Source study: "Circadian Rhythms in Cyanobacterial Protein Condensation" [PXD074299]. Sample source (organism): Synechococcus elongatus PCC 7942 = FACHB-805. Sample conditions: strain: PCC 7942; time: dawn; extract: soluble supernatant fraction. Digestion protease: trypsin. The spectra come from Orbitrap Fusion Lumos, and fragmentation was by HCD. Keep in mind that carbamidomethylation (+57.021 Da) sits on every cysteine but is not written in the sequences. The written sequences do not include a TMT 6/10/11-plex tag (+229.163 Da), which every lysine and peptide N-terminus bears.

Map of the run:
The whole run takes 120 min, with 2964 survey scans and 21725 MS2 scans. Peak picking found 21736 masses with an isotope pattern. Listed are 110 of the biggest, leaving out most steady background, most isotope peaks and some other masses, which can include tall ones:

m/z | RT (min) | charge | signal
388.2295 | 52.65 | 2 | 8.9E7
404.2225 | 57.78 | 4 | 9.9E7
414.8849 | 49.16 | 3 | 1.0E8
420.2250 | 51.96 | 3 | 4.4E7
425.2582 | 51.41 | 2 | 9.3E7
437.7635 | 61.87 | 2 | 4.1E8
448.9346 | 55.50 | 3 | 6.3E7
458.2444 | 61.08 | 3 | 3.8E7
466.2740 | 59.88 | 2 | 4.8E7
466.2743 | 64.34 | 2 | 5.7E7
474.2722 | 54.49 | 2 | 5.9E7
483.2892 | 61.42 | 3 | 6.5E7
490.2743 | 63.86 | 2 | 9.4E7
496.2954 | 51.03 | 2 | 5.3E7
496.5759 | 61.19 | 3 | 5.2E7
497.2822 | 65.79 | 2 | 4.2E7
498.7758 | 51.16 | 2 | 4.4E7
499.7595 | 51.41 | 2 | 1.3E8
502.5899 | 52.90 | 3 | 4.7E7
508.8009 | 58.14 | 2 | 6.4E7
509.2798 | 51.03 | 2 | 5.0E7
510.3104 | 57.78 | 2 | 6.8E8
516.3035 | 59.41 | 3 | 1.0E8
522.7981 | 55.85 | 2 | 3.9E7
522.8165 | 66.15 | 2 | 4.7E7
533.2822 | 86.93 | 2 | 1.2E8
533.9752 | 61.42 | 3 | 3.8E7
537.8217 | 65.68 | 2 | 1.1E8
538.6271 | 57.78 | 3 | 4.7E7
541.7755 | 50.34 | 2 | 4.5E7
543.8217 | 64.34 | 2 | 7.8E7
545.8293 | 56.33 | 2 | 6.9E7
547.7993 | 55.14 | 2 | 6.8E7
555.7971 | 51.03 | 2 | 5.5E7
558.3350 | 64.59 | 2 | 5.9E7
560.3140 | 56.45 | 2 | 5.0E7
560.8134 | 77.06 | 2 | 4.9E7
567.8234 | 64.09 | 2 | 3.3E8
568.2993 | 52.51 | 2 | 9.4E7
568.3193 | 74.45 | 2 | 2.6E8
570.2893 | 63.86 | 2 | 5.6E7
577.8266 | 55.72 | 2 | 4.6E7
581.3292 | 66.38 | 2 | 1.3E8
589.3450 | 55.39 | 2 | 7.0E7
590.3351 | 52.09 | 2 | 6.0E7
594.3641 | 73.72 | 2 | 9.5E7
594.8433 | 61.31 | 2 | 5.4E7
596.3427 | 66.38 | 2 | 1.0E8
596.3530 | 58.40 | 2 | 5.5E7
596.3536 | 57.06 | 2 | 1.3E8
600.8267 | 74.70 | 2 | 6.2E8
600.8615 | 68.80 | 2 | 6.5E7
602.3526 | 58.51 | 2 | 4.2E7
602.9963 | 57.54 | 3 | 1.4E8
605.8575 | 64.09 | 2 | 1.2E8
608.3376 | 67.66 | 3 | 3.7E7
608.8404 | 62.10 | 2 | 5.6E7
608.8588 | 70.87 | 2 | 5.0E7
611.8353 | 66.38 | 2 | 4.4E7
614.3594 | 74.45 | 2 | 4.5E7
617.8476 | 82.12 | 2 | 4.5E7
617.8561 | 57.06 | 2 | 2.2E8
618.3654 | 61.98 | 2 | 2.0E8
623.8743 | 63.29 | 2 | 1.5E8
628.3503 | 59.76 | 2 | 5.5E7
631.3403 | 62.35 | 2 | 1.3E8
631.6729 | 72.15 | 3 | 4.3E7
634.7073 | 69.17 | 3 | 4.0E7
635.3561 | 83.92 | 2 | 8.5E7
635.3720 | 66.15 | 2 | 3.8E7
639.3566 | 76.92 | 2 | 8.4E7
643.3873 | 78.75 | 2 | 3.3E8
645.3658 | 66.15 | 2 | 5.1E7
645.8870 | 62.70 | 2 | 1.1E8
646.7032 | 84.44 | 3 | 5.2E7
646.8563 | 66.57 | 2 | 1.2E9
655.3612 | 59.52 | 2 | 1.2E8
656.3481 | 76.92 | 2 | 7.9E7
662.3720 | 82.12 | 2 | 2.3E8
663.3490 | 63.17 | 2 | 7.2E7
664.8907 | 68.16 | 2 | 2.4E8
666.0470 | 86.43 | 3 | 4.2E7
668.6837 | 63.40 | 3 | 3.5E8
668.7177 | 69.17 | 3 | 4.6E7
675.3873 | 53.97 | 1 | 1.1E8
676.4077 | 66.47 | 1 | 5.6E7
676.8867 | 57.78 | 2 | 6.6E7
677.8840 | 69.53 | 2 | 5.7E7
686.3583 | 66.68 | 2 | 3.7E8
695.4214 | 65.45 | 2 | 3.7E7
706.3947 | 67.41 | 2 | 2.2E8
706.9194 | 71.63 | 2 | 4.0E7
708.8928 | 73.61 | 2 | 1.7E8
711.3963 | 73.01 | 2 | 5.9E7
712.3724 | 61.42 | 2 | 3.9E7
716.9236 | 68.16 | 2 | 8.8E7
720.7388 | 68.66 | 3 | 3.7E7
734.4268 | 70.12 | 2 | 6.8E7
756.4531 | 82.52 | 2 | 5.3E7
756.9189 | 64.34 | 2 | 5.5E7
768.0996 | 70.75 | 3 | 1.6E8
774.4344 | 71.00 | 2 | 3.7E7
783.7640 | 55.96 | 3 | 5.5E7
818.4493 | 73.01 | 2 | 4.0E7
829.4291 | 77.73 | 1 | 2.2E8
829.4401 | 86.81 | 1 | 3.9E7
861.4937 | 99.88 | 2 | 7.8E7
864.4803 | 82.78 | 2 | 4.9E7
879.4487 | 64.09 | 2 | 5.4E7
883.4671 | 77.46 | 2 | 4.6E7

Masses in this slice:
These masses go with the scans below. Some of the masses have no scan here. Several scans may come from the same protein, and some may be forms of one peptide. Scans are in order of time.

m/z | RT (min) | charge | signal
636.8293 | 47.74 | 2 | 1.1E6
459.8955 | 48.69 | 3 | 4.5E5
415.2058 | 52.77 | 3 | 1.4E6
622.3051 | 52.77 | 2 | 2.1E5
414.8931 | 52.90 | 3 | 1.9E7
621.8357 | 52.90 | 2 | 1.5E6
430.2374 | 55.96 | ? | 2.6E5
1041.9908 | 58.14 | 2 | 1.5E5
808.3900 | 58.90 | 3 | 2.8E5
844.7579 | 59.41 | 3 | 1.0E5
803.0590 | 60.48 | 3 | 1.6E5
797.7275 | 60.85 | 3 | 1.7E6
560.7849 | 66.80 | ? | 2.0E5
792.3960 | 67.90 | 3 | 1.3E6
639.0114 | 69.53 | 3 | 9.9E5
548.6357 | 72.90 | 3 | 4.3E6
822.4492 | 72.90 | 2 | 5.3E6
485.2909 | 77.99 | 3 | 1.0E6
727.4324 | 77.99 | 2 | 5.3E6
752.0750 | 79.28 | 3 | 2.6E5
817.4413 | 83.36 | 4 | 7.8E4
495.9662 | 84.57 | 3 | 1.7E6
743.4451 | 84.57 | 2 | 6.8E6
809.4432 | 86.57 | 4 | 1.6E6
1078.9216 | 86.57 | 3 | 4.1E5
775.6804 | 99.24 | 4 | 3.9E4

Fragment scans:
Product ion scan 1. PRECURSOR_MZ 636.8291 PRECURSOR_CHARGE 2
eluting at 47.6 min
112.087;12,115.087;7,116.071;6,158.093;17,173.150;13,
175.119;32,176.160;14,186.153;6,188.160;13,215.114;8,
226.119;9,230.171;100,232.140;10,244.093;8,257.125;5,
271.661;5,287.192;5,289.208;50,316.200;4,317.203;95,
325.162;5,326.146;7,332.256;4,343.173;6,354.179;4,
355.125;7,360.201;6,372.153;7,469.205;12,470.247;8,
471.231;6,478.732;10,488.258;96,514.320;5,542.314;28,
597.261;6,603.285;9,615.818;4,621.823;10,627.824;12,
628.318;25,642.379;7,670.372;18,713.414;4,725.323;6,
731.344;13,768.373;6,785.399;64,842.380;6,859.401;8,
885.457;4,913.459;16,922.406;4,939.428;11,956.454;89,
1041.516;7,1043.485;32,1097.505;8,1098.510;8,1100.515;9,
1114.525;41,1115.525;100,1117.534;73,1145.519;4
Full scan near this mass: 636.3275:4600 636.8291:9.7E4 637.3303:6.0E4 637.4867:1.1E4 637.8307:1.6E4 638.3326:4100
Peptide call: SPQQDQQGR, probability 0.99
Explained peaks: 175.12: y1 | 232.14: y2 | 360.20: y3 | 488.26: y4 | 603.29: y5 | 731.34: y6 | 859.40: y7 | 956.45: y8 | 478.73: y8^2 | 317.20: b1 | 542.31: b3 | 670.37: b4 | 785.40: b5 | 913.46: b6 | 1041.52: b7 | 158.09: y1-NH3 | 215.11: y2-NH3 | 343.17: y3-NH3 | 470.25: y4-H2O | 471.23: y4-NH3 | 842.38: y7-NH3 | 939.43: y8-NH3 | 768.37: b5-NH3 | 289.21: a1 | 514.32: a3 | 642.38: a4 | 885.46: a6 | 627.82: prec-H2O^2 | 628.32: prec-NH3^2 | 226.12: internal PQ | 244.09: internal QD | 257.13: internal QQ | 354.18: internal PQQ | 372.15: internal QQD | 469.21: internal PQQD | 597.26: internal PQQDQ | 725.32: internal PQQDQQ | 112.09: imm. R-NH3 | 230.17: cleaved tag

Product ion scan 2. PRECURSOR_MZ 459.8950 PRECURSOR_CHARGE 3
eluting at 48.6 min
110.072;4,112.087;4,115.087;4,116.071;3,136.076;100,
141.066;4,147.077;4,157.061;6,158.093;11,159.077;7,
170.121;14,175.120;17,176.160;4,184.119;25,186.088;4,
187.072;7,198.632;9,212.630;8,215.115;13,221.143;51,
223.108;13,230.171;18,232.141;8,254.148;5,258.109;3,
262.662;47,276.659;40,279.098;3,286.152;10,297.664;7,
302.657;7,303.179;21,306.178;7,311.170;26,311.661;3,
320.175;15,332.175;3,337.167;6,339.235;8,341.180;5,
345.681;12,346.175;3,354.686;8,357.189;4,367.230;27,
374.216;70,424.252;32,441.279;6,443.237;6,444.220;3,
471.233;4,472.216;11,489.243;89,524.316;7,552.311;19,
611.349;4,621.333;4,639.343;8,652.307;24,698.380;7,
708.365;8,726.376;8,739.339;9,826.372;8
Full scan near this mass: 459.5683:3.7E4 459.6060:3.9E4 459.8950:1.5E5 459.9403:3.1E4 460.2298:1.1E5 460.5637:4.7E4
Peptide call: HGQSSYN(deam)AAGR, probability 0.99
Explained peaks: 175.12: y1 | 232.14: y2 | 303.18: y3 | 374.22: y4 | 489.24: y5 | 652.31: y6 | 739.34: y7 | 826.37: y8 | 367.23: b1 | 184.12: b1^2 | 424.25: b2 | 212.63: b2^2 | 552.31: b3 | 276.66: b3^2 | 639.34: b4 | 320.18: b4^2 | 726.38: b5 | 158.09: y1-NH3 | 215.12: y2-NH3 | 286.15: y3-NH3 | 357.19: y4-NH3 | 472.22: y5-NH3 | 621.33: b4-H2O | 311.17: b4-H2O^2 | 311.66: b4-NH3^2 | 708.37: b5-H2O | 354.69: b5-H2O^2 | 339.24: a1 | 524.32: a3 | 611.35: a4 | 698.38: a5 | 159.08: internal N(deam)A-CO | 186.09: internal GQ | 187.07: internal N(deam)A | 258.11: internal N(deam)AA | 279.10: internal YN(deam) | 110.07: imm. H | 112.09: imm. R-NH3 | 136.08: imm. Y | 230.17: cleaved tag

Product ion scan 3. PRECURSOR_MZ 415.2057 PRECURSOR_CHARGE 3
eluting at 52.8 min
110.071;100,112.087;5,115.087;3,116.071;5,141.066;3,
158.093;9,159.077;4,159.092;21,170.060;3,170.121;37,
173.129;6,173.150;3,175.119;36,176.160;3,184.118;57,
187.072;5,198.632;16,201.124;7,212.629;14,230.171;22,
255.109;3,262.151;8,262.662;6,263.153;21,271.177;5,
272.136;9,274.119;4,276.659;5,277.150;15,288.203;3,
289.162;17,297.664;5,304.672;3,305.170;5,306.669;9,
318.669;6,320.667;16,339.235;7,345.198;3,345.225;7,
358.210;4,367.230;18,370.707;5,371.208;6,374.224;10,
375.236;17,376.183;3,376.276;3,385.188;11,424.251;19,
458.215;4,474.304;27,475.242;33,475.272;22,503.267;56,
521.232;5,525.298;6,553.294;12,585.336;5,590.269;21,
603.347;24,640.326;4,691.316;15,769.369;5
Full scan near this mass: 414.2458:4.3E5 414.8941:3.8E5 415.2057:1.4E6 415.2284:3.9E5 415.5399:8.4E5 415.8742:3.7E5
Peptide call: HGETDWNR, probability 0.99
Explained peaks: 175.12: y1 | 289.16: y2 | 475.24: y3 | 590.27: y4 | 691.32: y5 | 367.23: b1 | 184.12: b1^2 | 424.25: b2 | 212.63: b2^2 | 553.29: b3 | 277.15: b3^2 | 769.37: b5 | 385.19: b5^2 | 158.09: y1-NH3 | 272.14: y2-NH3 | 458.22: y3-NH3 | 318.67: b4-H2O^2 | 376.18: b5-H2O^2 | 339.24: a1 | 525.30: a3 | 159.08: internal GE-CO | 187.07: internal GE | 110.07: imm. H | 112.09: imm. R-NH3 | 159.09: imm. W | 230.17: cleaved tag
Likely interfering peptide: SGEHEVSIR (3+, m/z 414.89): 288.20: y2 | 374.22: b2 | 375.24: y3 | 474.30: y4 | 503.27: b3 | 603.35: y5 | 640.33: b4

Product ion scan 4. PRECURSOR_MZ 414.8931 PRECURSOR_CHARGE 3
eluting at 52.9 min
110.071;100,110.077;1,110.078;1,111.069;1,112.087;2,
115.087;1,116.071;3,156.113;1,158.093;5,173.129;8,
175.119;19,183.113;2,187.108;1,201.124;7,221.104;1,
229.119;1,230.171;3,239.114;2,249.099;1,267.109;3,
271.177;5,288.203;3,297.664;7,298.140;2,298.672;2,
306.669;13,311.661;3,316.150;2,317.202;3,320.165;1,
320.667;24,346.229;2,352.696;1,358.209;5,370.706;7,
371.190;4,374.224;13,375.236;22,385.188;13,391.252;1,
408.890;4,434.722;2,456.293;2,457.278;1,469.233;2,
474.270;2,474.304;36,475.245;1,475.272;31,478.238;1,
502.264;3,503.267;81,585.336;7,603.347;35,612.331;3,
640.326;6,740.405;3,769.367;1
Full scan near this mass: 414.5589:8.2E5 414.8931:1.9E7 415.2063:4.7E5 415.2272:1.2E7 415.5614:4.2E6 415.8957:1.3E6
Peptide call: SGEHEVSIR, probability 0.99
Explained peaks: 175.12: y1 | 288.20: y2 | 375.24: y3 | 474.30: y4 | 603.35: y5 | 740.41: y6 | 370.71: y6^2 | 317.20: b1 | 374.22: b2 | 503.27: b3 | 640.33: b4 | 320.67: b4^2 | 769.37: b5 | 385.19: b5^2 | 434.72: b6^2 | 478.24: b7^2 | 158.09: y1-NH3 | 271.18: y2-NH3 | 358.21: y3-NH3 | 456.29: y4-H2O | 457.28: y4-NH3 | 585.34: y5-H2O | 311.66: b4-H2O^2 | 469.23: b7-H2O^2 | 346.23: a2 | 475.27: a3 | 612.33: a4 | 408.89: prec-H2O^3 | 173.13: internal SI-CO | 183.11: internal SI-H2O | 187.11: internal VS | 201.12: internal SI | 229.12: internal EV | 239.11: internal EH-CO | 249.10: internal EH-H2O | 267.11: internal EH | 298.14: internal EVS-H2O | 316.15: internal EVS | 110.07: imm. H | 112.09: imm. R-NH3 | 230.17: cleaved tag

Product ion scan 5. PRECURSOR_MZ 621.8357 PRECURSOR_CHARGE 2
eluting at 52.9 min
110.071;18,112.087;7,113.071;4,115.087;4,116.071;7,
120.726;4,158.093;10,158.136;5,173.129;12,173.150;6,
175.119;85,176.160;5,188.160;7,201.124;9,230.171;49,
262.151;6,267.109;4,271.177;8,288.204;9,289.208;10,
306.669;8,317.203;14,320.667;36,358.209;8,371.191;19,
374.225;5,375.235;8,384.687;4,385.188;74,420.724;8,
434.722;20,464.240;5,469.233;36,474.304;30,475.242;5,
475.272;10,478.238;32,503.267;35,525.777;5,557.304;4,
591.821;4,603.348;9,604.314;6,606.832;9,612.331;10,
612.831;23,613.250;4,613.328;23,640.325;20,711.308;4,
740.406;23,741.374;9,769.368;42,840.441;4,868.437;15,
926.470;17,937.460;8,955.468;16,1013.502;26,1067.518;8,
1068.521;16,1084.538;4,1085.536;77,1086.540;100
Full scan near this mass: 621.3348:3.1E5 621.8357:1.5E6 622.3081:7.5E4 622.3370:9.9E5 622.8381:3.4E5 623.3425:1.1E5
Same neutral mass as scan 4, at another charge and at about the same time. Recurring here: that scan's b6^2, b7^2, y1, y2, y3, y4, y5 and y6.
Peptide call: SGEHEVSIR, probability 0.99
Explained peaks: 175.12: y1 | 288.20: y2 | 375.24: y3 | 474.30: y4 | 603.35: y5 | 740.41: y6 | 926.47: y8 | 317.20: b1 | 374.23: b2 | 503.27: b3 | 640.33: b4 | 320.67: b4^2 | 769.37: b5 | 385.19: b5^2 | 868.44: b6 | 434.72: b6^2 | 955.47: b7 | 478.24: b7^2 | 158.09: y1-NH3 | 271.18: y2-NH3 | 358.21: y3-NH3 | 937.46: b7-H2O | 469.23: b7-H2O^2 | 525.78: b8-H2O^2 | 289.21: a1 | 475.27: a3 | 612.33: a4 | 741.37: a5 | 840.44: a6 | 612.83: prec-H2O^2 | 613.33: prec-NH3^2 | 173.13: internal SI-CO | 201.12: internal SI | 267.11: internal EH | 110.07: imm. H | 112.09: imm. R-NH3 | 230.17: cleaved tag

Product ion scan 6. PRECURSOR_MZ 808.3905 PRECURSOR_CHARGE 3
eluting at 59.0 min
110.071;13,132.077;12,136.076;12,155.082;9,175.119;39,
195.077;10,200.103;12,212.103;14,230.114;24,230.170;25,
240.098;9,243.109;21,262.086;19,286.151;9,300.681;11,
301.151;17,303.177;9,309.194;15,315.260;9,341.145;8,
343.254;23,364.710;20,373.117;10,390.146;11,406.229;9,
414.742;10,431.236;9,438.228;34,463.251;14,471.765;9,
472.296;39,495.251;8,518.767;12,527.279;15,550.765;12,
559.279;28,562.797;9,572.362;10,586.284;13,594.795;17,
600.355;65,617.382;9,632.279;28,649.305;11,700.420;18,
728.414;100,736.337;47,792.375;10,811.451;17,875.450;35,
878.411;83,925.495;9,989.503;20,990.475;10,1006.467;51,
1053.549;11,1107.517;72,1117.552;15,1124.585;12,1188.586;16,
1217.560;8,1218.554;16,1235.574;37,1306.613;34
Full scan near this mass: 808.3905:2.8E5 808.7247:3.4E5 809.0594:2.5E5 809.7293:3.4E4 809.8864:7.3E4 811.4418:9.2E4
Peptide call: IEQQM(ox)NQAQTQAASW(diox)QQR, probability 0.90
Explained peaks: 175.12: y1 | 303.18: y2 | 431.24: y3 | 649.31: y4 | 736.34: y5 | 878.41: y7 | 1006.47: y8 | 1107.52: y9 | 1235.57: y10 | 1306.61: y11 | 343.25: b1 | 472.30: b2 | 600.36: b3 | 728.41: b4 | 875.45: b5 | 1117.55: b7 | 1188.59: b8 | 286.15: y2-NH3 | 632.28: y4-NH3 | 1217.56: y10-H2O | 1218.55: y10-NH3 | 811.45: b5-CH4SO | 925.50: b6-CH4SO | 1053.55: b7-CH4SO | 1124.59: b8-CH4SO | 315.26: a1 | 572.36: a3 | 700.42: a4 | 200.10: internal QA | 212.10: internal QT-H2O | 230.11: internal QT | 243.11: internal NQ | 262.09: internal M(ox)N | 301.15: internal AQT | 390.15: internal QM(ox)N | 230.17: cleaved tag

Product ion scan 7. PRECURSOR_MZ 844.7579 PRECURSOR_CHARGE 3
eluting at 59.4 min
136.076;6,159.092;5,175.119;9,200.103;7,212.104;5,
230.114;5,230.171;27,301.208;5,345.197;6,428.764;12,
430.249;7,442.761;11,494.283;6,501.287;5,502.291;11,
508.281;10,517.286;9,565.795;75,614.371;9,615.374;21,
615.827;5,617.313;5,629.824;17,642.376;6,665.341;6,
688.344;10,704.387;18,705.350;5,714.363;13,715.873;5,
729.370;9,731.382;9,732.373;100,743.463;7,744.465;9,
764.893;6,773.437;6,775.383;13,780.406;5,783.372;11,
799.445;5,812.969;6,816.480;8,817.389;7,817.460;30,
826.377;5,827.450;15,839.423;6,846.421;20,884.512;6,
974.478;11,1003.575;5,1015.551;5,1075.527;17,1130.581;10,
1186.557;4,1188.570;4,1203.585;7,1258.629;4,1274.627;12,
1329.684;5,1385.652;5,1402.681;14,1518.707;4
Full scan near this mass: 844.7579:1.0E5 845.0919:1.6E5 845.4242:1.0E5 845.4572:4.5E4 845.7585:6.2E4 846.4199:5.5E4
Peptide call: RIEQQMN(deam)QAQTQAASWQQR, probability 0.99
Explained peaks: 175.12: y1 | 617.31: y4 | 775.38: y6 | 846.42: y7 | 974.48: y8 | 1075.53: y9 | 1203.59: y10 | 1274.63: y11 | 1402.68: y12 | 884.51: b5 | 442.76: b5^2 | 1015.55: b6 | 508.28: b6^2 | 1130.58: b7 | 565.80: b7^2 | 1258.63: b8 | 629.82: b8^2 | 1329.68: b9 | 665.34: b9^2 | 729.37: b10^2 | 1186.56: y10-NH3 | 1385.65: y12-NH3 | 212.10: internal AAS-H2O | 230.11: internal AAS | 159.09: imm. W | 230.17: cleaved tag

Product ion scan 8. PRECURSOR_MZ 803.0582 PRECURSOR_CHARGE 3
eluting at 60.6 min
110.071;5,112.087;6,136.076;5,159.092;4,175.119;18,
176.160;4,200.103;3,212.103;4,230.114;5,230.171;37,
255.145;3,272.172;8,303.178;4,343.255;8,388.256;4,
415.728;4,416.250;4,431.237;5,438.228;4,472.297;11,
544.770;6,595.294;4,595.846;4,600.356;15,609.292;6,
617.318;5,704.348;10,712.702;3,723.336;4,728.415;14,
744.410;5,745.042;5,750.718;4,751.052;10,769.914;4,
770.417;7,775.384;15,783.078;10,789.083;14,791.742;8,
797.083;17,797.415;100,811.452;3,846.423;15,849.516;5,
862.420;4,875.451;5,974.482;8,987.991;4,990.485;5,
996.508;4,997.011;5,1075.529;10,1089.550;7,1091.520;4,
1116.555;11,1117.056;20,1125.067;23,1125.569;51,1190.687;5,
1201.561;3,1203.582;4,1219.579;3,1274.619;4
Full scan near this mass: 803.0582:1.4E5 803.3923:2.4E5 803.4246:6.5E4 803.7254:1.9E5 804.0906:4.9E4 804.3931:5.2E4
Peptide call: no peptide assigned

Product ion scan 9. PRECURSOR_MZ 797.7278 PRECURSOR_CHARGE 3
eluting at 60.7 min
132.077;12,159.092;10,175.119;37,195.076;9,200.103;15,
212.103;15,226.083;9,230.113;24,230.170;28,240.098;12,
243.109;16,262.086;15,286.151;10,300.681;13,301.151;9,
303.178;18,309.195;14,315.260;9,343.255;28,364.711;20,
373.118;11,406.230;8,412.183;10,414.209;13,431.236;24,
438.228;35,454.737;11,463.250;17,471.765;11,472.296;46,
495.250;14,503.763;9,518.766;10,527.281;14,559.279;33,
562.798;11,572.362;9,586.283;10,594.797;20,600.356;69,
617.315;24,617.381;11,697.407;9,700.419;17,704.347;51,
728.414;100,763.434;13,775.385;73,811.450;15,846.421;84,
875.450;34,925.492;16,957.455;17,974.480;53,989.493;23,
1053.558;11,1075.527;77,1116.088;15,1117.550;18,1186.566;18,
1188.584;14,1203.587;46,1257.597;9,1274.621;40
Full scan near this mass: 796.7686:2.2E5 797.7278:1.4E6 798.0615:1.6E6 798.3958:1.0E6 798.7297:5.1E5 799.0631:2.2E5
Relative to scan 6, the neutral mass is about 31.99 Da lighter. Recurring here: that scan's b3, b4, b5, b7, b8, y1, y2 and y3. Shifted by that mass: scan 6's y4 to 617.32, y5 to 704.35, y7 to 846.42, y8 to 974.48, y9 to 1075.53.
Peptide call: IEQQM(ox)NQAQTQAASWQQR, probability 0.99
Explained peaks: 175.12: y1 | 303.18: y2 | 431.24: y3 | 617.32: y4 | 704.35: y5 | 775.39: y6 | 846.42: y7 | 974.48: y8 | 1075.53: y9 | 1203.59: y10 | 1274.62: y11 | 343.26: b1 | 472.30: b2 | 600.36: b3 | 728.41: b4 | 875.45: b5 | 989.49: b6 | 1117.55: b7 | 1188.58: b8 | 286.15: y2-NH3 | 414.21: y3-NH3 | 957.46: y8-NH3 | 1186.57: y10-NH3 | 1257.60: y11-NH3 | 811.45: b5-CH4SO | 925.49: b6-CH4SO | 1053.56: b7-CH4SO | 315.26: a1 | 572.36: a3 | 700.42: a4 | 200.10: internal QA | 212.10: internal QT-H2O | 230.11: internal QT | 243.11: internal NQ | 262.09: internal M(ox)N | 301.15: internal AQT | 159.09: imm. W | 230.17: cleaved tag

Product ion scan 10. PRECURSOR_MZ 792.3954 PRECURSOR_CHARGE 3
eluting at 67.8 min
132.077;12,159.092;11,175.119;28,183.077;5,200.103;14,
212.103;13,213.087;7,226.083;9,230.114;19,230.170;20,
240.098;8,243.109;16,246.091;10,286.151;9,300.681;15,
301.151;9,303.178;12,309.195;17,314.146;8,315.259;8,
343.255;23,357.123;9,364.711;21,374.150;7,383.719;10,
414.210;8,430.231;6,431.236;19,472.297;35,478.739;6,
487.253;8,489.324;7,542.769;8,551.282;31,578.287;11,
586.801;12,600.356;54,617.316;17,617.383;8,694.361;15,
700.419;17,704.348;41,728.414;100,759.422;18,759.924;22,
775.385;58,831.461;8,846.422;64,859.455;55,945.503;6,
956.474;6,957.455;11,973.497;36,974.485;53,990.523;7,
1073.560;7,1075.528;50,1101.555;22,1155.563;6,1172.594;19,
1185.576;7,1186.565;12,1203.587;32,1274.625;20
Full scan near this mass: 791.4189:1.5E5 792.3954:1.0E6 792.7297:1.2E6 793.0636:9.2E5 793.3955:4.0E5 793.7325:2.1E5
Relative to scan 9, this peptide measures about 16.00 Da lighter. The peaks in common include that scan's y4, y5, y6, y7, y8, y9, y10 and y11. Moved by the same mass: that scan's b5 to 859.46, b6 to 973.50, b7 to 1101.56, b8 to 1172.59.
Peptide call: IEQQMNQAQTQAASWQQR, probability 0.99
Explained peaks: 175.12: y1 | 303.18: y2 | 431.24: y3 | 617.32: y4 | 704.35: y5 | 775.39: y6 | 846.42: y7 | 974.49: y8 | 1075.53: y9 | 1203.59: y10 | 1274.63: y11 | 343.26: b1 | 472.30: b2 | 600.36: b3 | 728.41: b4 | 859.46: b5 | 973.50: b6 | 1101.56: b7 | 1172.59: b8 | 286.15: y2-NH3 | 414.21: y3-NH3 | 957.46: y8-NH3 | 478.74: y8-H2O^2 | 1185.58: y10-H2O | 1186.57: y10-NH3 | 956.47: b6-NH3 | 1155.56: b8-NH3 | 315.26: a1 | 700.42: a4 | 831.46: a5 | 945.50: a6 | 1073.56: a7 | 200.10: internal QA | 212.10: internal QT-H2O | 230.11: internal QT | 243.11: internal NQ | 246.09: internal MN | 301.15: internal AQT | 314.15: internal NQA | 374.15: internal QMN | 159.09: imm. W | 230.17: cleaved tag

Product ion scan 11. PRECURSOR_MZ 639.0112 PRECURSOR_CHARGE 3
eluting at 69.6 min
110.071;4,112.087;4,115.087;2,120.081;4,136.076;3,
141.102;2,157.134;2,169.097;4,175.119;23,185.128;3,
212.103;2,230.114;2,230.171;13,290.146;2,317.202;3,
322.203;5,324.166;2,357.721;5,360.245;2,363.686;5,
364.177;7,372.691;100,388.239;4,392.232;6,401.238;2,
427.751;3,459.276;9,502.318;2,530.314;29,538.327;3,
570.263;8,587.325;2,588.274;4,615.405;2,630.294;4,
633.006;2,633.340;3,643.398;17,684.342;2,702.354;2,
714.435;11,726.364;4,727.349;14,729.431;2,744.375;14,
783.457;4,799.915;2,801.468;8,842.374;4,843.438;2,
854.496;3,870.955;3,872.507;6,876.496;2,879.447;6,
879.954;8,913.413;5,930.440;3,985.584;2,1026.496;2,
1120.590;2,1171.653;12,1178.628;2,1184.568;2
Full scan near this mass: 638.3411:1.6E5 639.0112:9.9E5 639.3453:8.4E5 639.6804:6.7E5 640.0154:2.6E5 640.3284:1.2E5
Peptide call: SAAAIASALADPSNRDR, probability 0.99
Explained peaks: 175.12: y1 | 290.15: y2 | 324.17: y5^2 | 744.38: y6 | 372.69: y6^2 | 930.44: y8 | 799.92: y16^2 | 317.20: b1 | 388.24: b2 | 459.28: b3 | 530.31: b4 | 643.40: b5 | 714.44: b6 | 801.47: b7 | 872.51: b8 | 985.58: b9 | 1171.65: b11 | 870.96: b16^2 | 630.29: y5-NH3 | 726.36: y6-H2O | 727.35: y6-NH3 | 363.69: y6-H2O^2 | 364.18: y6-NH3^2 | 842.37: y7-NH3 | 913.41: y8-NH3 | 1026.50: y9-NH3 | 1184.57: y11-NH3 | 783.46: b7-H2O | 854.50: b8-H2O | 360.25: a2 | 502.32: a4 | 615.41: a5 | 633.01: prec-H2O^3 | 633.34: prec-NH3^3 | 157.13: internal AI-CO | 185.13: internal AI | 212.10: internal ASA-H2O | 230.11: internal ASA | 570.26: internal PSNRD | 112.09: imm. R-NH3 | 230.17: cleaved tag

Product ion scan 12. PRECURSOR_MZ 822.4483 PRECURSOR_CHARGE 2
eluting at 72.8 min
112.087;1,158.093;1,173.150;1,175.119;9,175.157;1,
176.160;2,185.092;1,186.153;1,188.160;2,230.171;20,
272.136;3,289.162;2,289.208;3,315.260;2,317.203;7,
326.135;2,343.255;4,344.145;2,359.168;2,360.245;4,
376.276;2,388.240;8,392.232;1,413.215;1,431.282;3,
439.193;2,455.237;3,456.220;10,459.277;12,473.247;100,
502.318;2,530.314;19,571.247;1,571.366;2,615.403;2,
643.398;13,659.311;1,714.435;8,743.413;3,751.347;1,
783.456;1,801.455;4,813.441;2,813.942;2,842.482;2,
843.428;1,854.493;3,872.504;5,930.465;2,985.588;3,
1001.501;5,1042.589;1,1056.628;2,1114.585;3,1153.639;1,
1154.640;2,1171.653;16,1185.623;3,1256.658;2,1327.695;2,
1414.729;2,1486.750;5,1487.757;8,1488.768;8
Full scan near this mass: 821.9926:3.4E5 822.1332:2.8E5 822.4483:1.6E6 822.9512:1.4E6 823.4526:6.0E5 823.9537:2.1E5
Relative to scan 11, this peptide measures about 271.13 Da lighter. Shared peaks include scan 11's b3, b4, b5, b6, b8, b9, b11 and y1. Shifted by that mass: that scan's y6 to 473.25 (y4 here), y8 to 659.31 (y6 here).
Peptide call: SAAAIASALADPSNR, probability 0.99
Explained peaks: 175.12: y1 | 289.16: y2 | 473.25: y4 | 659.31: y6 | 843.43: y8 | 930.47: y9 | 1001.50: y10 | 1114.59: y11 | 1185.62: y12 | 1256.66: y13 | 1327.70: y14 | 317.20: b1 | 388.24: b2 | 459.28: b3 | 530.31: b4 | 643.40: b5 | 714.44: b6 | 872.50: b8 | 985.59: b9 | 1056.63: b10 | 1171.65: b11 | 158.09: y1-NH3 | 272.14: y2-NH3 | 359.17: y3-NH3 | 455.24: y4-H2O | 456.22: y4-NH3 | 571.25: y5-NH3 | 413.22: y8-H2O^2 | 783.46: b7-H2O | 854.49: b8-H2O | 1153.64: b11-H2O | 289.21: a1 | 360.25: a2 | 431.28: a3 | 502.32: a4 | 615.40: a5 | 813.44: prec-H2O^2 | 813.94: prec-NH3^2 | 185.09: internal PS | 112.09: imm. R-NH3 | 230.17: cleaved tag | 1154.64: b11-H2O+i

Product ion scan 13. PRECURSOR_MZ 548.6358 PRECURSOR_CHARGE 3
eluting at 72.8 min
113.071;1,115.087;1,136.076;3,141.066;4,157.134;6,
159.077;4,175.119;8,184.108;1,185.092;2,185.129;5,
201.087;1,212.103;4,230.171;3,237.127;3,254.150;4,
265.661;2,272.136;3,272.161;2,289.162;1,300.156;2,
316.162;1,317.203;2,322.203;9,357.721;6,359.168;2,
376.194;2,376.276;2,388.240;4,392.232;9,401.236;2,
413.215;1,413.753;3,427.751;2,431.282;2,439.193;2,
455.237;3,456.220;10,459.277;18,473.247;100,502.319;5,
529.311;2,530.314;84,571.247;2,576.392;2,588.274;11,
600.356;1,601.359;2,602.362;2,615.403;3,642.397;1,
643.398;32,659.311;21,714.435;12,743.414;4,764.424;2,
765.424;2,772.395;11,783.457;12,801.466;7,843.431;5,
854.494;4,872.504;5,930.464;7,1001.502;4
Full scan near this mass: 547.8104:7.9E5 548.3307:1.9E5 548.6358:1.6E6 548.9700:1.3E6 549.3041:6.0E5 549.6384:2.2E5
The same neutral mass as scan 12, in a different charge state and at about the same time. The peaks in common include that scan's b8, y1, y2, y4, y6, y8, y9 and y10.
Peptide call: SAAAIASALADPSNR, probability 0.99
Explained peaks: 175.12: y1 | 289.16: y2 | 376.19: y3 | 473.25: y4 | 237.13: y4^2 | 588.27: y5 | 659.31: y6 | 772.40: y7 | 843.43: y8 | 930.46: y9 | 1001.50: y10 | 317.20: b1 | 388.24: b2 | 459.28: b3 | 530.31: b4 | 643.40: b5 | 714.44: b6 | 801.47: b7 | 872.50: b8 | 272.14: y2-NH3 | 359.17: y3-NH3 | 455.24: y4-H2O | 456.22: y4-NH3 | 571.25: y5-NH3 | 413.22: y8-H2O^2 | 783.46: b7-H2O | 854.49: b8-H2O | 431.28: a3 | 502.32: a4 | 615.40: a5 | 141.07: internal AS-H2O | 157.13: internal AI-CO | 159.08: internal AS | 185.09: internal PS | 185.13: internal AI | 254.15: internal IAS-H2O | 272.16: internal IAS | 300.16: internal LAD | 230.17: cleaved tag

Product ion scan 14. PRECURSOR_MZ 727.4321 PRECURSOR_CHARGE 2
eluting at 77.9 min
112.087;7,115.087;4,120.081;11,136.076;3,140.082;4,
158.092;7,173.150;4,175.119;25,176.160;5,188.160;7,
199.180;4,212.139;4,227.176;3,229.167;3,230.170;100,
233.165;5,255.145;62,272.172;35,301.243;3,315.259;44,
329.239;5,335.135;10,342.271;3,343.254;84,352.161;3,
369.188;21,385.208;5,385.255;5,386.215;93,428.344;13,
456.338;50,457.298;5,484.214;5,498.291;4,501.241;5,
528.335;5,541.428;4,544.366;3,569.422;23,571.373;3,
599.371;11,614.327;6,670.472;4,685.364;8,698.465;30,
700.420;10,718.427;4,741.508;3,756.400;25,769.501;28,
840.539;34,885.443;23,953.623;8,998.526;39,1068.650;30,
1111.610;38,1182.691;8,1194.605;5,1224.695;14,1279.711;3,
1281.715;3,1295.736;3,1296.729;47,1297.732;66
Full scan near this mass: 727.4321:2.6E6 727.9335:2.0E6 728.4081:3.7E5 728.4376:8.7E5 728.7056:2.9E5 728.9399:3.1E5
Peptide call: LIIEAAIDNPR, probability 0.99
Explained peaks: 175.12: y1 | 272.17: y2 | 386.22: y3 | 501.24: y4 | 614.33: y5 | 685.36: y6 | 756.40: y7 | 885.44: y8 | 998.53: y9 | 1111.61: y10 | 343.25: b1 | 456.34: b2 | 569.42: b3 | 698.47: b4 | 769.50: b5 | 840.54: b6 | 953.62: b7 | 1068.65: b8 | 1182.69: b9 | 158.09: y1-NH3 | 255.15: y2-NH3 | 369.19: y3-NH3 | 484.21: y4-NH3 | 315.26: a1 | 428.34: a2 | 541.43: a3 | 670.47: a4 | 741.51: a5 | 718.43: prec-H2O^2 | 199.18: internal II-CO | 227.18: internal II | 385.21: internal IEAA | 112.09: imm. R-NH3 | 230.17: cleaved tag

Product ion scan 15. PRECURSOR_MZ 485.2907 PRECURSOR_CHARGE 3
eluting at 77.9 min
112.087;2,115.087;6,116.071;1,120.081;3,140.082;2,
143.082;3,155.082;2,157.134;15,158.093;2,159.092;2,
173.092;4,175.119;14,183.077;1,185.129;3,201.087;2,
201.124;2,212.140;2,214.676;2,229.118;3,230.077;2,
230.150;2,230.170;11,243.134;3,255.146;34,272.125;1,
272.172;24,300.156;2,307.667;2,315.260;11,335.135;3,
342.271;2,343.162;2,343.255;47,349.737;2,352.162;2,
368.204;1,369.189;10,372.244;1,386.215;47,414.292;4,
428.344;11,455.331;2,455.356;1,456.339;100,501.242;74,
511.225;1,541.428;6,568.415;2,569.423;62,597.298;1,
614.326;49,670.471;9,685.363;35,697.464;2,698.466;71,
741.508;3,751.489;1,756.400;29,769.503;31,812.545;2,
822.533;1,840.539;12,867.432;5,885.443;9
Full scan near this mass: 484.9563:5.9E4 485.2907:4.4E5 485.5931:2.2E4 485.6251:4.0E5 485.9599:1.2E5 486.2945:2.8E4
The same neutral mass as scan 14, in a different charge state and at about the same time. Shared peaks include that scan's y1, y2, y3, y4, y5, y6, y7 and y8.
Peptide call: LIIEAAIDNPR, probability 0.99
Explained peaks: 175.12: y1 | 272.17: y2 | 386.22: y3 | 501.24: y4 | 614.33: y5 | 307.67: y5^2 | 685.36: y6 | 756.40: y7 | 885.44: y8 | 343.26: b1 | 456.34: b2 | 569.42: b3 | 698.47: b4 | 769.50: b5 | 840.54: b6 | 158.09: y1-NH3 | 255.15: y2-NH3 | 368.20: y3-H2O | 369.19: y3-NH3 | 597.30: y5-NH3 | 867.43: y8-H2O | 751.49: b5-H2O | 822.53: b6-H2O | 315.26: a1 | 428.34: a2 | 541.43: a3 | 670.47: a4 | 741.51: a5 | 812.55: a6 | 115.09: internal AA-CO | 143.08: internal AA | 157.13: internal AI-CO | 173.09: internal EA-CO | 183.08: internal EA-H2O | 185.13: internal AI | 201.09: internal EA | 201.12: internal ID-CO | 229.12: internal ID | 230.08: internal DN | 243.13: internal IE | 272.13: internal EAA | 300.16: internal AID | 343.16: internal IDN | 112.09: imm. R-NH3 | 230.17: cleaved tag

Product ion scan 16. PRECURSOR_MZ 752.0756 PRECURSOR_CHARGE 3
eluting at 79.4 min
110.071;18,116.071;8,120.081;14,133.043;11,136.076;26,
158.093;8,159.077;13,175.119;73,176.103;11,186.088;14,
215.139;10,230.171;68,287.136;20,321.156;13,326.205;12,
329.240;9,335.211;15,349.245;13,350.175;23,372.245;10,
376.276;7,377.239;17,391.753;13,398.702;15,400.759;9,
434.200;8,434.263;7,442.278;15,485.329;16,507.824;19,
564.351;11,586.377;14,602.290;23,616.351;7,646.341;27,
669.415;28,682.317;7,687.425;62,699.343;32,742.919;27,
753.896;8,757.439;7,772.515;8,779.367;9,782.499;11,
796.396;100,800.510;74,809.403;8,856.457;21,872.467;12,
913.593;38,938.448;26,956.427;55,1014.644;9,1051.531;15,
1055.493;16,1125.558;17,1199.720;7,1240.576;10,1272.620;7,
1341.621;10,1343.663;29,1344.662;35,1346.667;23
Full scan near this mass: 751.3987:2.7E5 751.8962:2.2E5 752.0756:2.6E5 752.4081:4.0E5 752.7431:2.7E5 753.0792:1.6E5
Peptide call: AALTTLITGQVCPPPAGSDR, probability 0.99
Explained peaks: 175.12: y1 | 434.20: y4 | 602.29: y6 | 699.34: y7 | 350.18: y7^2 | 796.40: y8 | 398.70: y8^2 | 956.43: y9 | 1055.49: y10 | 1240.58: y12 | 1341.62: y13 | 372.25: b2 | 485.33: b3 | 586.38: b4 | 687.43: b5 | 800.51: b6 | 913.59: b7 | 1014.64: b8 | 1199.72: b10 | 158.09: y1-NH3 | 682.32: y7-NH3 | 779.37: y8-NH3 | 669.42: b5-H2O | 782.50: b6-H2O | 772.52: a6 | 159.08: internal TG | 186.09: internal GQ | 215.14: internal LT | 287.14: internal TGQ | 133.04: imm. C(cam) | 230.17: cleaved tag

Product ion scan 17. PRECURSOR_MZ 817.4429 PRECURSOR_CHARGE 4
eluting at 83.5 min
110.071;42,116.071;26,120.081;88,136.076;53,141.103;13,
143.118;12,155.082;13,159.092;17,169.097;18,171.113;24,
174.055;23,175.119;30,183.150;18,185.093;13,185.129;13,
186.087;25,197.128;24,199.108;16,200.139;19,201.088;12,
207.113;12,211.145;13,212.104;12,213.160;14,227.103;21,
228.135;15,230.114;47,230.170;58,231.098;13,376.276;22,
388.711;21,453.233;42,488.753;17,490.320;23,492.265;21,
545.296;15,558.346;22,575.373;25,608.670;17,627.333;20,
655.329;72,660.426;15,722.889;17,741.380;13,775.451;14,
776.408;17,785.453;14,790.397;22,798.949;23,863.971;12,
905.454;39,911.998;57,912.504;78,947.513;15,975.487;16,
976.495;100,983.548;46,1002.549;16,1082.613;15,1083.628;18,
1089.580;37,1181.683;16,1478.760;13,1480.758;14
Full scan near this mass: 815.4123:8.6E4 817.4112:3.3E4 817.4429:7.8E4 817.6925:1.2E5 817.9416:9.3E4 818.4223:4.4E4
Peptide call: SVAAW(diox)EAIVANAPEGSTGLVVAHDAVNK, probability 0.90
Explained peaks: 376.28: y1 | 490.32: y2 | 660.43: y4 | 775.45: y5 | 912.50: y6 | 983.55: y7 | 1082.61: y8 | 1181.68: y9 | 798.95: y14^2 | 912.00: y16^2 | 947.51: y17^2 | 558.35: b4 | 776.41: b5 | 905.45: b6 | 976.50: b7 | 1089.58: b8 | 110.07: imm. H | 159.09: imm. W | 230.17: cleaved tag | 1083.63: y8+i

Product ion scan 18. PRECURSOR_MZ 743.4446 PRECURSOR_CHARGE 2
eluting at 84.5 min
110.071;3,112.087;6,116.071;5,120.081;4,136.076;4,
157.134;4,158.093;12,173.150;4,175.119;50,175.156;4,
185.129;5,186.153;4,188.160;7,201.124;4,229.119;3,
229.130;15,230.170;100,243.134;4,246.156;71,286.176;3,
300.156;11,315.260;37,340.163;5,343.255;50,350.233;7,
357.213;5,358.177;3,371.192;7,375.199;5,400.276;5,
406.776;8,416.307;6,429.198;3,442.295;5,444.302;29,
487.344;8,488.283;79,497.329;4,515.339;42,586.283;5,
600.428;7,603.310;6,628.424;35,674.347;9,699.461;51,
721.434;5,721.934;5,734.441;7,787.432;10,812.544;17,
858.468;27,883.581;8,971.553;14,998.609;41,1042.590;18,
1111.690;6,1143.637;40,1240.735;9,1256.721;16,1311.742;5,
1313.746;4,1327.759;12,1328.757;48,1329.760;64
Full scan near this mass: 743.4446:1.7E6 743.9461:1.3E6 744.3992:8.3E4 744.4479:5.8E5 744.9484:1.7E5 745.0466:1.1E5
Peptide call: LTAIALADLEAR, probability 0.99
Explained peaks: 175.12: y1 | 246.16: y2 | 375.20: y3 | 488.28: y4 | 603.31: y5 | 674.35: y6 | 787.43: y7 | 858.47: y8 | 971.55: y9 | 1042.59: y10 | 1143.64: y11 | 343.26: b1 | 444.30: b2 | 515.34: b3 | 628.42: b4 | 699.46: b5 | 812.54: b6 | 883.58: b7 | 998.61: b8 | 1111.69: b9 | 1240.74: b10 | 158.09: y1-NH3 | 229.13: y2-NH3 | 358.18: y3-NH3 | 586.28: y5-NH3 | 497.33: b3-H2O | 315.26: a1 | 416.31: a2 | 487.34: a3 | 600.43: a4 | 734.44: prec-H2O^2 | 157.13: internal AI-CO | 185.13: internal AI | 201.12: internal DL-CO | 229.12: internal DL | 243.13: internal LE | 286.18: internal TAI | 300.16: internal LAD | 357.21: internal TAIA | 371.19: internal ALAD | 429.20: internal ADLE | 112.09: imm. R-NH3 | 230.17: cleaved tag

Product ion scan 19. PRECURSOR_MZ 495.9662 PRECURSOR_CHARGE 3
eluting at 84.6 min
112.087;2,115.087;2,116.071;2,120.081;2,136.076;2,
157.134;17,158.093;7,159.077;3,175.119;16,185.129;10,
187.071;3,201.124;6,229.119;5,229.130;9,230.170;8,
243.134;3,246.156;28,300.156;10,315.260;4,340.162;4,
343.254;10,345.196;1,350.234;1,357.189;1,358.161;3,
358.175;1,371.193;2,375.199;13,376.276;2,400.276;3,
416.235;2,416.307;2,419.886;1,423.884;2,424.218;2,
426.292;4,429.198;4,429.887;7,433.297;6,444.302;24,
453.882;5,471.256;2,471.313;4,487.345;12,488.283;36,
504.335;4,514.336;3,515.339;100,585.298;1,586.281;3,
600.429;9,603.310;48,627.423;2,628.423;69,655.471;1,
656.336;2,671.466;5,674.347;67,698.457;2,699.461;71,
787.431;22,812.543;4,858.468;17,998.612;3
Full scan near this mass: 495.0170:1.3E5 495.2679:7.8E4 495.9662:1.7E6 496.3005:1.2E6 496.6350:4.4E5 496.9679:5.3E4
Same neutral mass as scan 18, in a different charge state and at about the same time. Recurring here: that scan's y1, y2, y3, y4, y5, y6, y7 and y8.
Peptide call: LTAIALADLEAR, probability 0.99
Explained peaks: 175.12: y1 | 246.16: y2 | 375.20: y3 | 488.28: y4 | 603.31: y5 | 674.35: y6 | 787.43: y7 | 858.47: y8 | 343.25: b1 | 444.30: b2 | 515.34: b3 | 628.42: b4 | 699.46: b5 | 812.54: b6 | 998.61: b8 | 158.09: y1-NH3 | 229.13: y2-NH3 | 357.19: y3-H2O | 358.18: y3-NH3 | 471.26: y4-NH3 | 585.30: y5-H2O | 586.28: y5-NH3 | 656.34: y6-H2O | 426.29: b2-H2O | 315.26: a1 | 416.31: a2 | 487.35: a3 | 600.43: a4 | 671.47: a5 | 157.13: internal AI-CO | 159.08: internal AD-CO | 185.13: internal AI | 187.07: internal AD | 201.12: internal DL-CO | 229.12: internal DL | 243.13: internal LE | 300.16: internal LAD | 358.16: internal DLE | 371.19: internal ALAD | 429.20: internal ADLE | 112.09: imm. R-NH3 | 230.17: cleaved tag

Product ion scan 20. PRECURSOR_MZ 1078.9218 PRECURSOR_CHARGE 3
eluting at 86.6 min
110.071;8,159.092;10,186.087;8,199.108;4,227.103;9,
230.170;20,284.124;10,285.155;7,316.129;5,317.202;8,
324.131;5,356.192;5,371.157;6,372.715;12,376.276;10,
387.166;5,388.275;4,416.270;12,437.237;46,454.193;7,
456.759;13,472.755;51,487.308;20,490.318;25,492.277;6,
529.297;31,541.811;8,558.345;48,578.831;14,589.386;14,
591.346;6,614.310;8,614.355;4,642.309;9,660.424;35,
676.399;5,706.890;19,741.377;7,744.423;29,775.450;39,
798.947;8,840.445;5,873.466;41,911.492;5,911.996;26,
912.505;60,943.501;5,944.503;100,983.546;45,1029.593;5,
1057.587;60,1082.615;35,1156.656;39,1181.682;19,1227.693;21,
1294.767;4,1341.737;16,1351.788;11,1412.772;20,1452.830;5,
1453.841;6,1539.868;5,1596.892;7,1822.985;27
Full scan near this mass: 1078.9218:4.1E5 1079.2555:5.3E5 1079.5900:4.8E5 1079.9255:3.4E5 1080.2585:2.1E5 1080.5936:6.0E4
Compared with scan 17, this peptide measures about 32.00 Da lighter. Shared peaks include scan 17's y4, y5, y6, y7, y8, y9, y14^2 and y16^2. Shifted by that mass: scan 17's b5 to 744.42, b6 to 873.47, b7 to 944.50, b8 to 1057.59.
Peptide call: SVAAWEAIVANAPEGSTGLVVAHDAVNK, probability 0.99
Explained peaks: 376.28: y1 | 490.32: y2 | 589.39: y3 | 660.42: y4 | 775.45: y5 | 912.51: y6 | 456.76: y6^2 | 983.55: y7 | 492.28: y7^2 | 1082.62: y8 | 541.81: y8^2 | 1181.68: y9 | 591.35: y9^2 | 1294.77: y10 | 1351.79: y11 | 676.40: y11^2 | 1452.83: y12 | 1539.87: y13 | 1596.89: y14 | 798.95: y14^2 | 1822.99: y16 | 912.00: y16^2 | 317.20: b1 | 416.27: b2 | 487.31: b3 | 558.35: b4 | 744.42: b5 | 873.47: b6 | 944.50: b7 | 1057.59: b8 | 1156.66: b9 | 1227.69: b10 | 1341.74: b11 | 1412.77: b12 | 388.28: a2 | 1029.59: a8 | 186.09: internal AN | 199.11: internal PE-CO | 227.10: internal PE | 284.12: internal PEG | 285.16: internal VAN | 316.13: internal WE | 324.13: internal AHD | 356.19: internal VANA | 371.16: internal PEGS | 387.17: internal AWE | 110.07: imm. H | 159.09: imm. W | 230.17: cleaved tag | 1453.84: y12+i

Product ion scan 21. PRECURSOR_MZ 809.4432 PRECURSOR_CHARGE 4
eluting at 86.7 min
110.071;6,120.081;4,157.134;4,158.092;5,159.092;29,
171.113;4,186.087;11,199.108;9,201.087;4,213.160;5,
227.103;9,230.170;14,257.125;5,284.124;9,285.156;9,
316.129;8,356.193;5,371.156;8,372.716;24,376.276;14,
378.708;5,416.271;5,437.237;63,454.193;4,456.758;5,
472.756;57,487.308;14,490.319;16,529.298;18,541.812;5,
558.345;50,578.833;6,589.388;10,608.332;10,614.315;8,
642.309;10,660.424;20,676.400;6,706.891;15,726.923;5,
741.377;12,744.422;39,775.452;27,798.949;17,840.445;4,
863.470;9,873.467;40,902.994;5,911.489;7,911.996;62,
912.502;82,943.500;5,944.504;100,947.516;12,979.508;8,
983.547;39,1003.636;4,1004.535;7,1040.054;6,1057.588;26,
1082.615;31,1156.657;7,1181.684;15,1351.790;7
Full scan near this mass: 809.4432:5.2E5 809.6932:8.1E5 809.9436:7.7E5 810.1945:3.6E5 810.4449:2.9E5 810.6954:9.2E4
Same neutral mass as scan 20, in a different charge state and at about the same time. Shared peaks include scan 20's y7, y8, y8^2, y9, y11, y11^2, y14^2 and y16^2.
Peptide call: SVAAWEAIVANAPEGSTGLVVAHDAVNK, probability 0.99
Explained peaks: 376.28: y1 | 490.32: y2 | 589.39: y3 | 660.42: y4 | 775.45: y5 | 912.50: y6 | 456.76: y6^2 | 983.55: y7 | 1082.62: y8 | 541.81: y8^2 | 1181.68: y9 | 1351.79: y11 | 676.40: y11^2 | 726.92: y12^2 | 798.95: y14^2 | 863.47: y15^2 | 912.00: y16^2 | 608.33: y16^3 | 947.52: y17^2 | 1004.54: y18^2 | 1040.05: y19^2 | 416.27: b2 | 487.31: b3 | 558.35: b4 | 744.42: b5 | 873.47: b6 | 944.50: b7 | 1057.59: b8 | 1156.66: b9 | 902.99: y16-H2O^2 | 158.09: internal AN-CO | 171.11: internal VA | 186.09: internal AN | 199.11: internal PE-CO | 201.09: internal EA | 213.16: internal IV | 227.10: internal PE | 257.13: internal ANA | 284.12: internal PEG | 285.16: internal VAN | 316.13: internal WE | 356.19: internal VANA | 371.16: internal PEGS | 110.07: imm. H | 159.09: imm. W | 230.17: cleaved tag

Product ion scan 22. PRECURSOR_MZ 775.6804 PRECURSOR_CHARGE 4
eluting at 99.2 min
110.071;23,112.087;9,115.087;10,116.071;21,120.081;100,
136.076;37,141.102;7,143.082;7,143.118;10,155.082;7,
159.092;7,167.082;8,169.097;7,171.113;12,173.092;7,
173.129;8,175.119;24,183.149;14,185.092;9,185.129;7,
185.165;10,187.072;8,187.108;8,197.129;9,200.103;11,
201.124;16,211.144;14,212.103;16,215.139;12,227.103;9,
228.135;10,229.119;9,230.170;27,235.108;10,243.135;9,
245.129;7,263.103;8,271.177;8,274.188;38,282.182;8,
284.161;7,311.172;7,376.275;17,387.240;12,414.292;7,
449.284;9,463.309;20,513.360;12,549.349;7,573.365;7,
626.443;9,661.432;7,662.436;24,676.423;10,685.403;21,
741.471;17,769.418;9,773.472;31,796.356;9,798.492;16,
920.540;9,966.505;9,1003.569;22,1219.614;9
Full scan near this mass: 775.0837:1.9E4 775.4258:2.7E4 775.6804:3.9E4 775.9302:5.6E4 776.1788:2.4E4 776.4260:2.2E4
Peptide call: IAVLDFDFSNVSSPSVLSAFPNVSK isolated at M+1, probability 0.90
Explained peaks: 376.28: y1 | 463.31: y2 | 676.42: y4 | 773.47: y5 | 387.24: y5^2 | 920.54: y6 | 414.29: b2 | 513.36: b3 | 626.44: b4 | 741.47: b5 | 1003.57: b7 | 284.16: internal PSV | 311.17: internal PNV | 120.08: imm. F | 230.17: cleaved tag

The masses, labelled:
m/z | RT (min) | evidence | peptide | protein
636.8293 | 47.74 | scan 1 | SPQQDQQGR | GST N-terminal domain-containing protein (Q31Q66)
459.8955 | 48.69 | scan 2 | HGQSSYN(deam)AAGR | Phosphoglycerate mutase (Q31R02)
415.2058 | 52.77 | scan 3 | HGETDWNR | Phosphoglycerate mutase (Q31R02)
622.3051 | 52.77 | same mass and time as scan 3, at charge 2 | HGETDWNR | Phosphoglycerate mutase (Q31R02)
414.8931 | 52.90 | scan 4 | SGEHEVSIR | ddl
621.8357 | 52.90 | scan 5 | SGEHEVSIR | ddl
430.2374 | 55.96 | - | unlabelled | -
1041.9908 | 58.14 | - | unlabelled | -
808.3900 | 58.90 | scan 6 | IEQQM(ox)NQAQTQAASW(diox)QQR | Membrane-associated 30 kD protein-like (Q31Q43)
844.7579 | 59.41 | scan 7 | RIEQQMN(deam)QAQTQAASWQQR | Membrane-associated 30 kD protein-like (Q31Q43)
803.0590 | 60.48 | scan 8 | unlabelled | -
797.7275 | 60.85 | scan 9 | IEQQM(ox)NQAQTQAASWQQR | Membrane-associated 30 kD protein-like (Q31Q43)
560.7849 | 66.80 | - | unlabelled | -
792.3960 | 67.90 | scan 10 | IEQQMNQAQTQAASWQQR | Membrane-associated 30 kD protein-like (Q31Q43)
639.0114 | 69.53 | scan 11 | SAAAIASALADPSNRDR | ddl
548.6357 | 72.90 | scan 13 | SAAAIASALADPSNR | ddl
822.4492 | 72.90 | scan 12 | SAAAIASALADPSNR | ddl
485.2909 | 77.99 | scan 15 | LIIEAAIDNPR | ddl
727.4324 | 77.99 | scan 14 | LIIEAAIDNPR | ddl
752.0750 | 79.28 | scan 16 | AALTTLITGQVCPPPAGSDR | GST N-terminal domain-containing protein (Q31Q66)
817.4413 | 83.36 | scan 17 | SVAAW(diox)EAIVANAPEGSTGLVVAHDAVNK | Phosphoglycerate mutase (Q31R02)
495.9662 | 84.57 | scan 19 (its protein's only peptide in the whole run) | LTAIALADLEAR | DUF3086 domain-containing protein (Q31RA7) (rests on one peptide)
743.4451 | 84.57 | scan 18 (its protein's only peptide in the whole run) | LTAIALADLEAR | DUF3086 domain-containing protein (Q31RA7) (rests on one peptide)
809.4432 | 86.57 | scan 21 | SVAAWEAIVANAPEGSTGLVVAHDAVNK | Phosphoglycerate mutase (Q31R02)
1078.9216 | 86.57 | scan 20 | SVAAWEAIVANAPEGSTGLVVAHDAVNK | Phosphoglycerate mutase (Q31R02)
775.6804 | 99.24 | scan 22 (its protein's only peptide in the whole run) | IAVLDFDFSNVSSPSVLSAFPNVSK isolated at M+1 | Curli production assembly/transport component CsgG (Q31MJ4) (rests on one peptide)

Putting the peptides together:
- Scans 1 and 16: 2 peptides of GST N-terminal domain-containing protein (Synpcc7942_0771, Q31Q66). These scans cover residues 157-165 and 324-343 of its 404 residues.
- Scans 2, 3, 17, 20 and 21: 3 peptides of Phosphoglycerate mutase (Synpcc7942_0485, Q31R02). These scans cover residues 10-20, 236-243 and 357-384 of its 445 residues.
- Scans 4, 5, 11, 12, 13, 14 and 15: 4 peptides of D-alanine--D-alanine ligase (ddl, Q31KL4). These scans cover residues 14-39 and 212-222 of its 347 residues.
- Scans 6, 7, 9 and 10: 2 peptides of Membrane-associated 30 kD protein-like (Synpcc7942_0794, Q31Q43). These scans cover residues 56-74 of its 257 residues.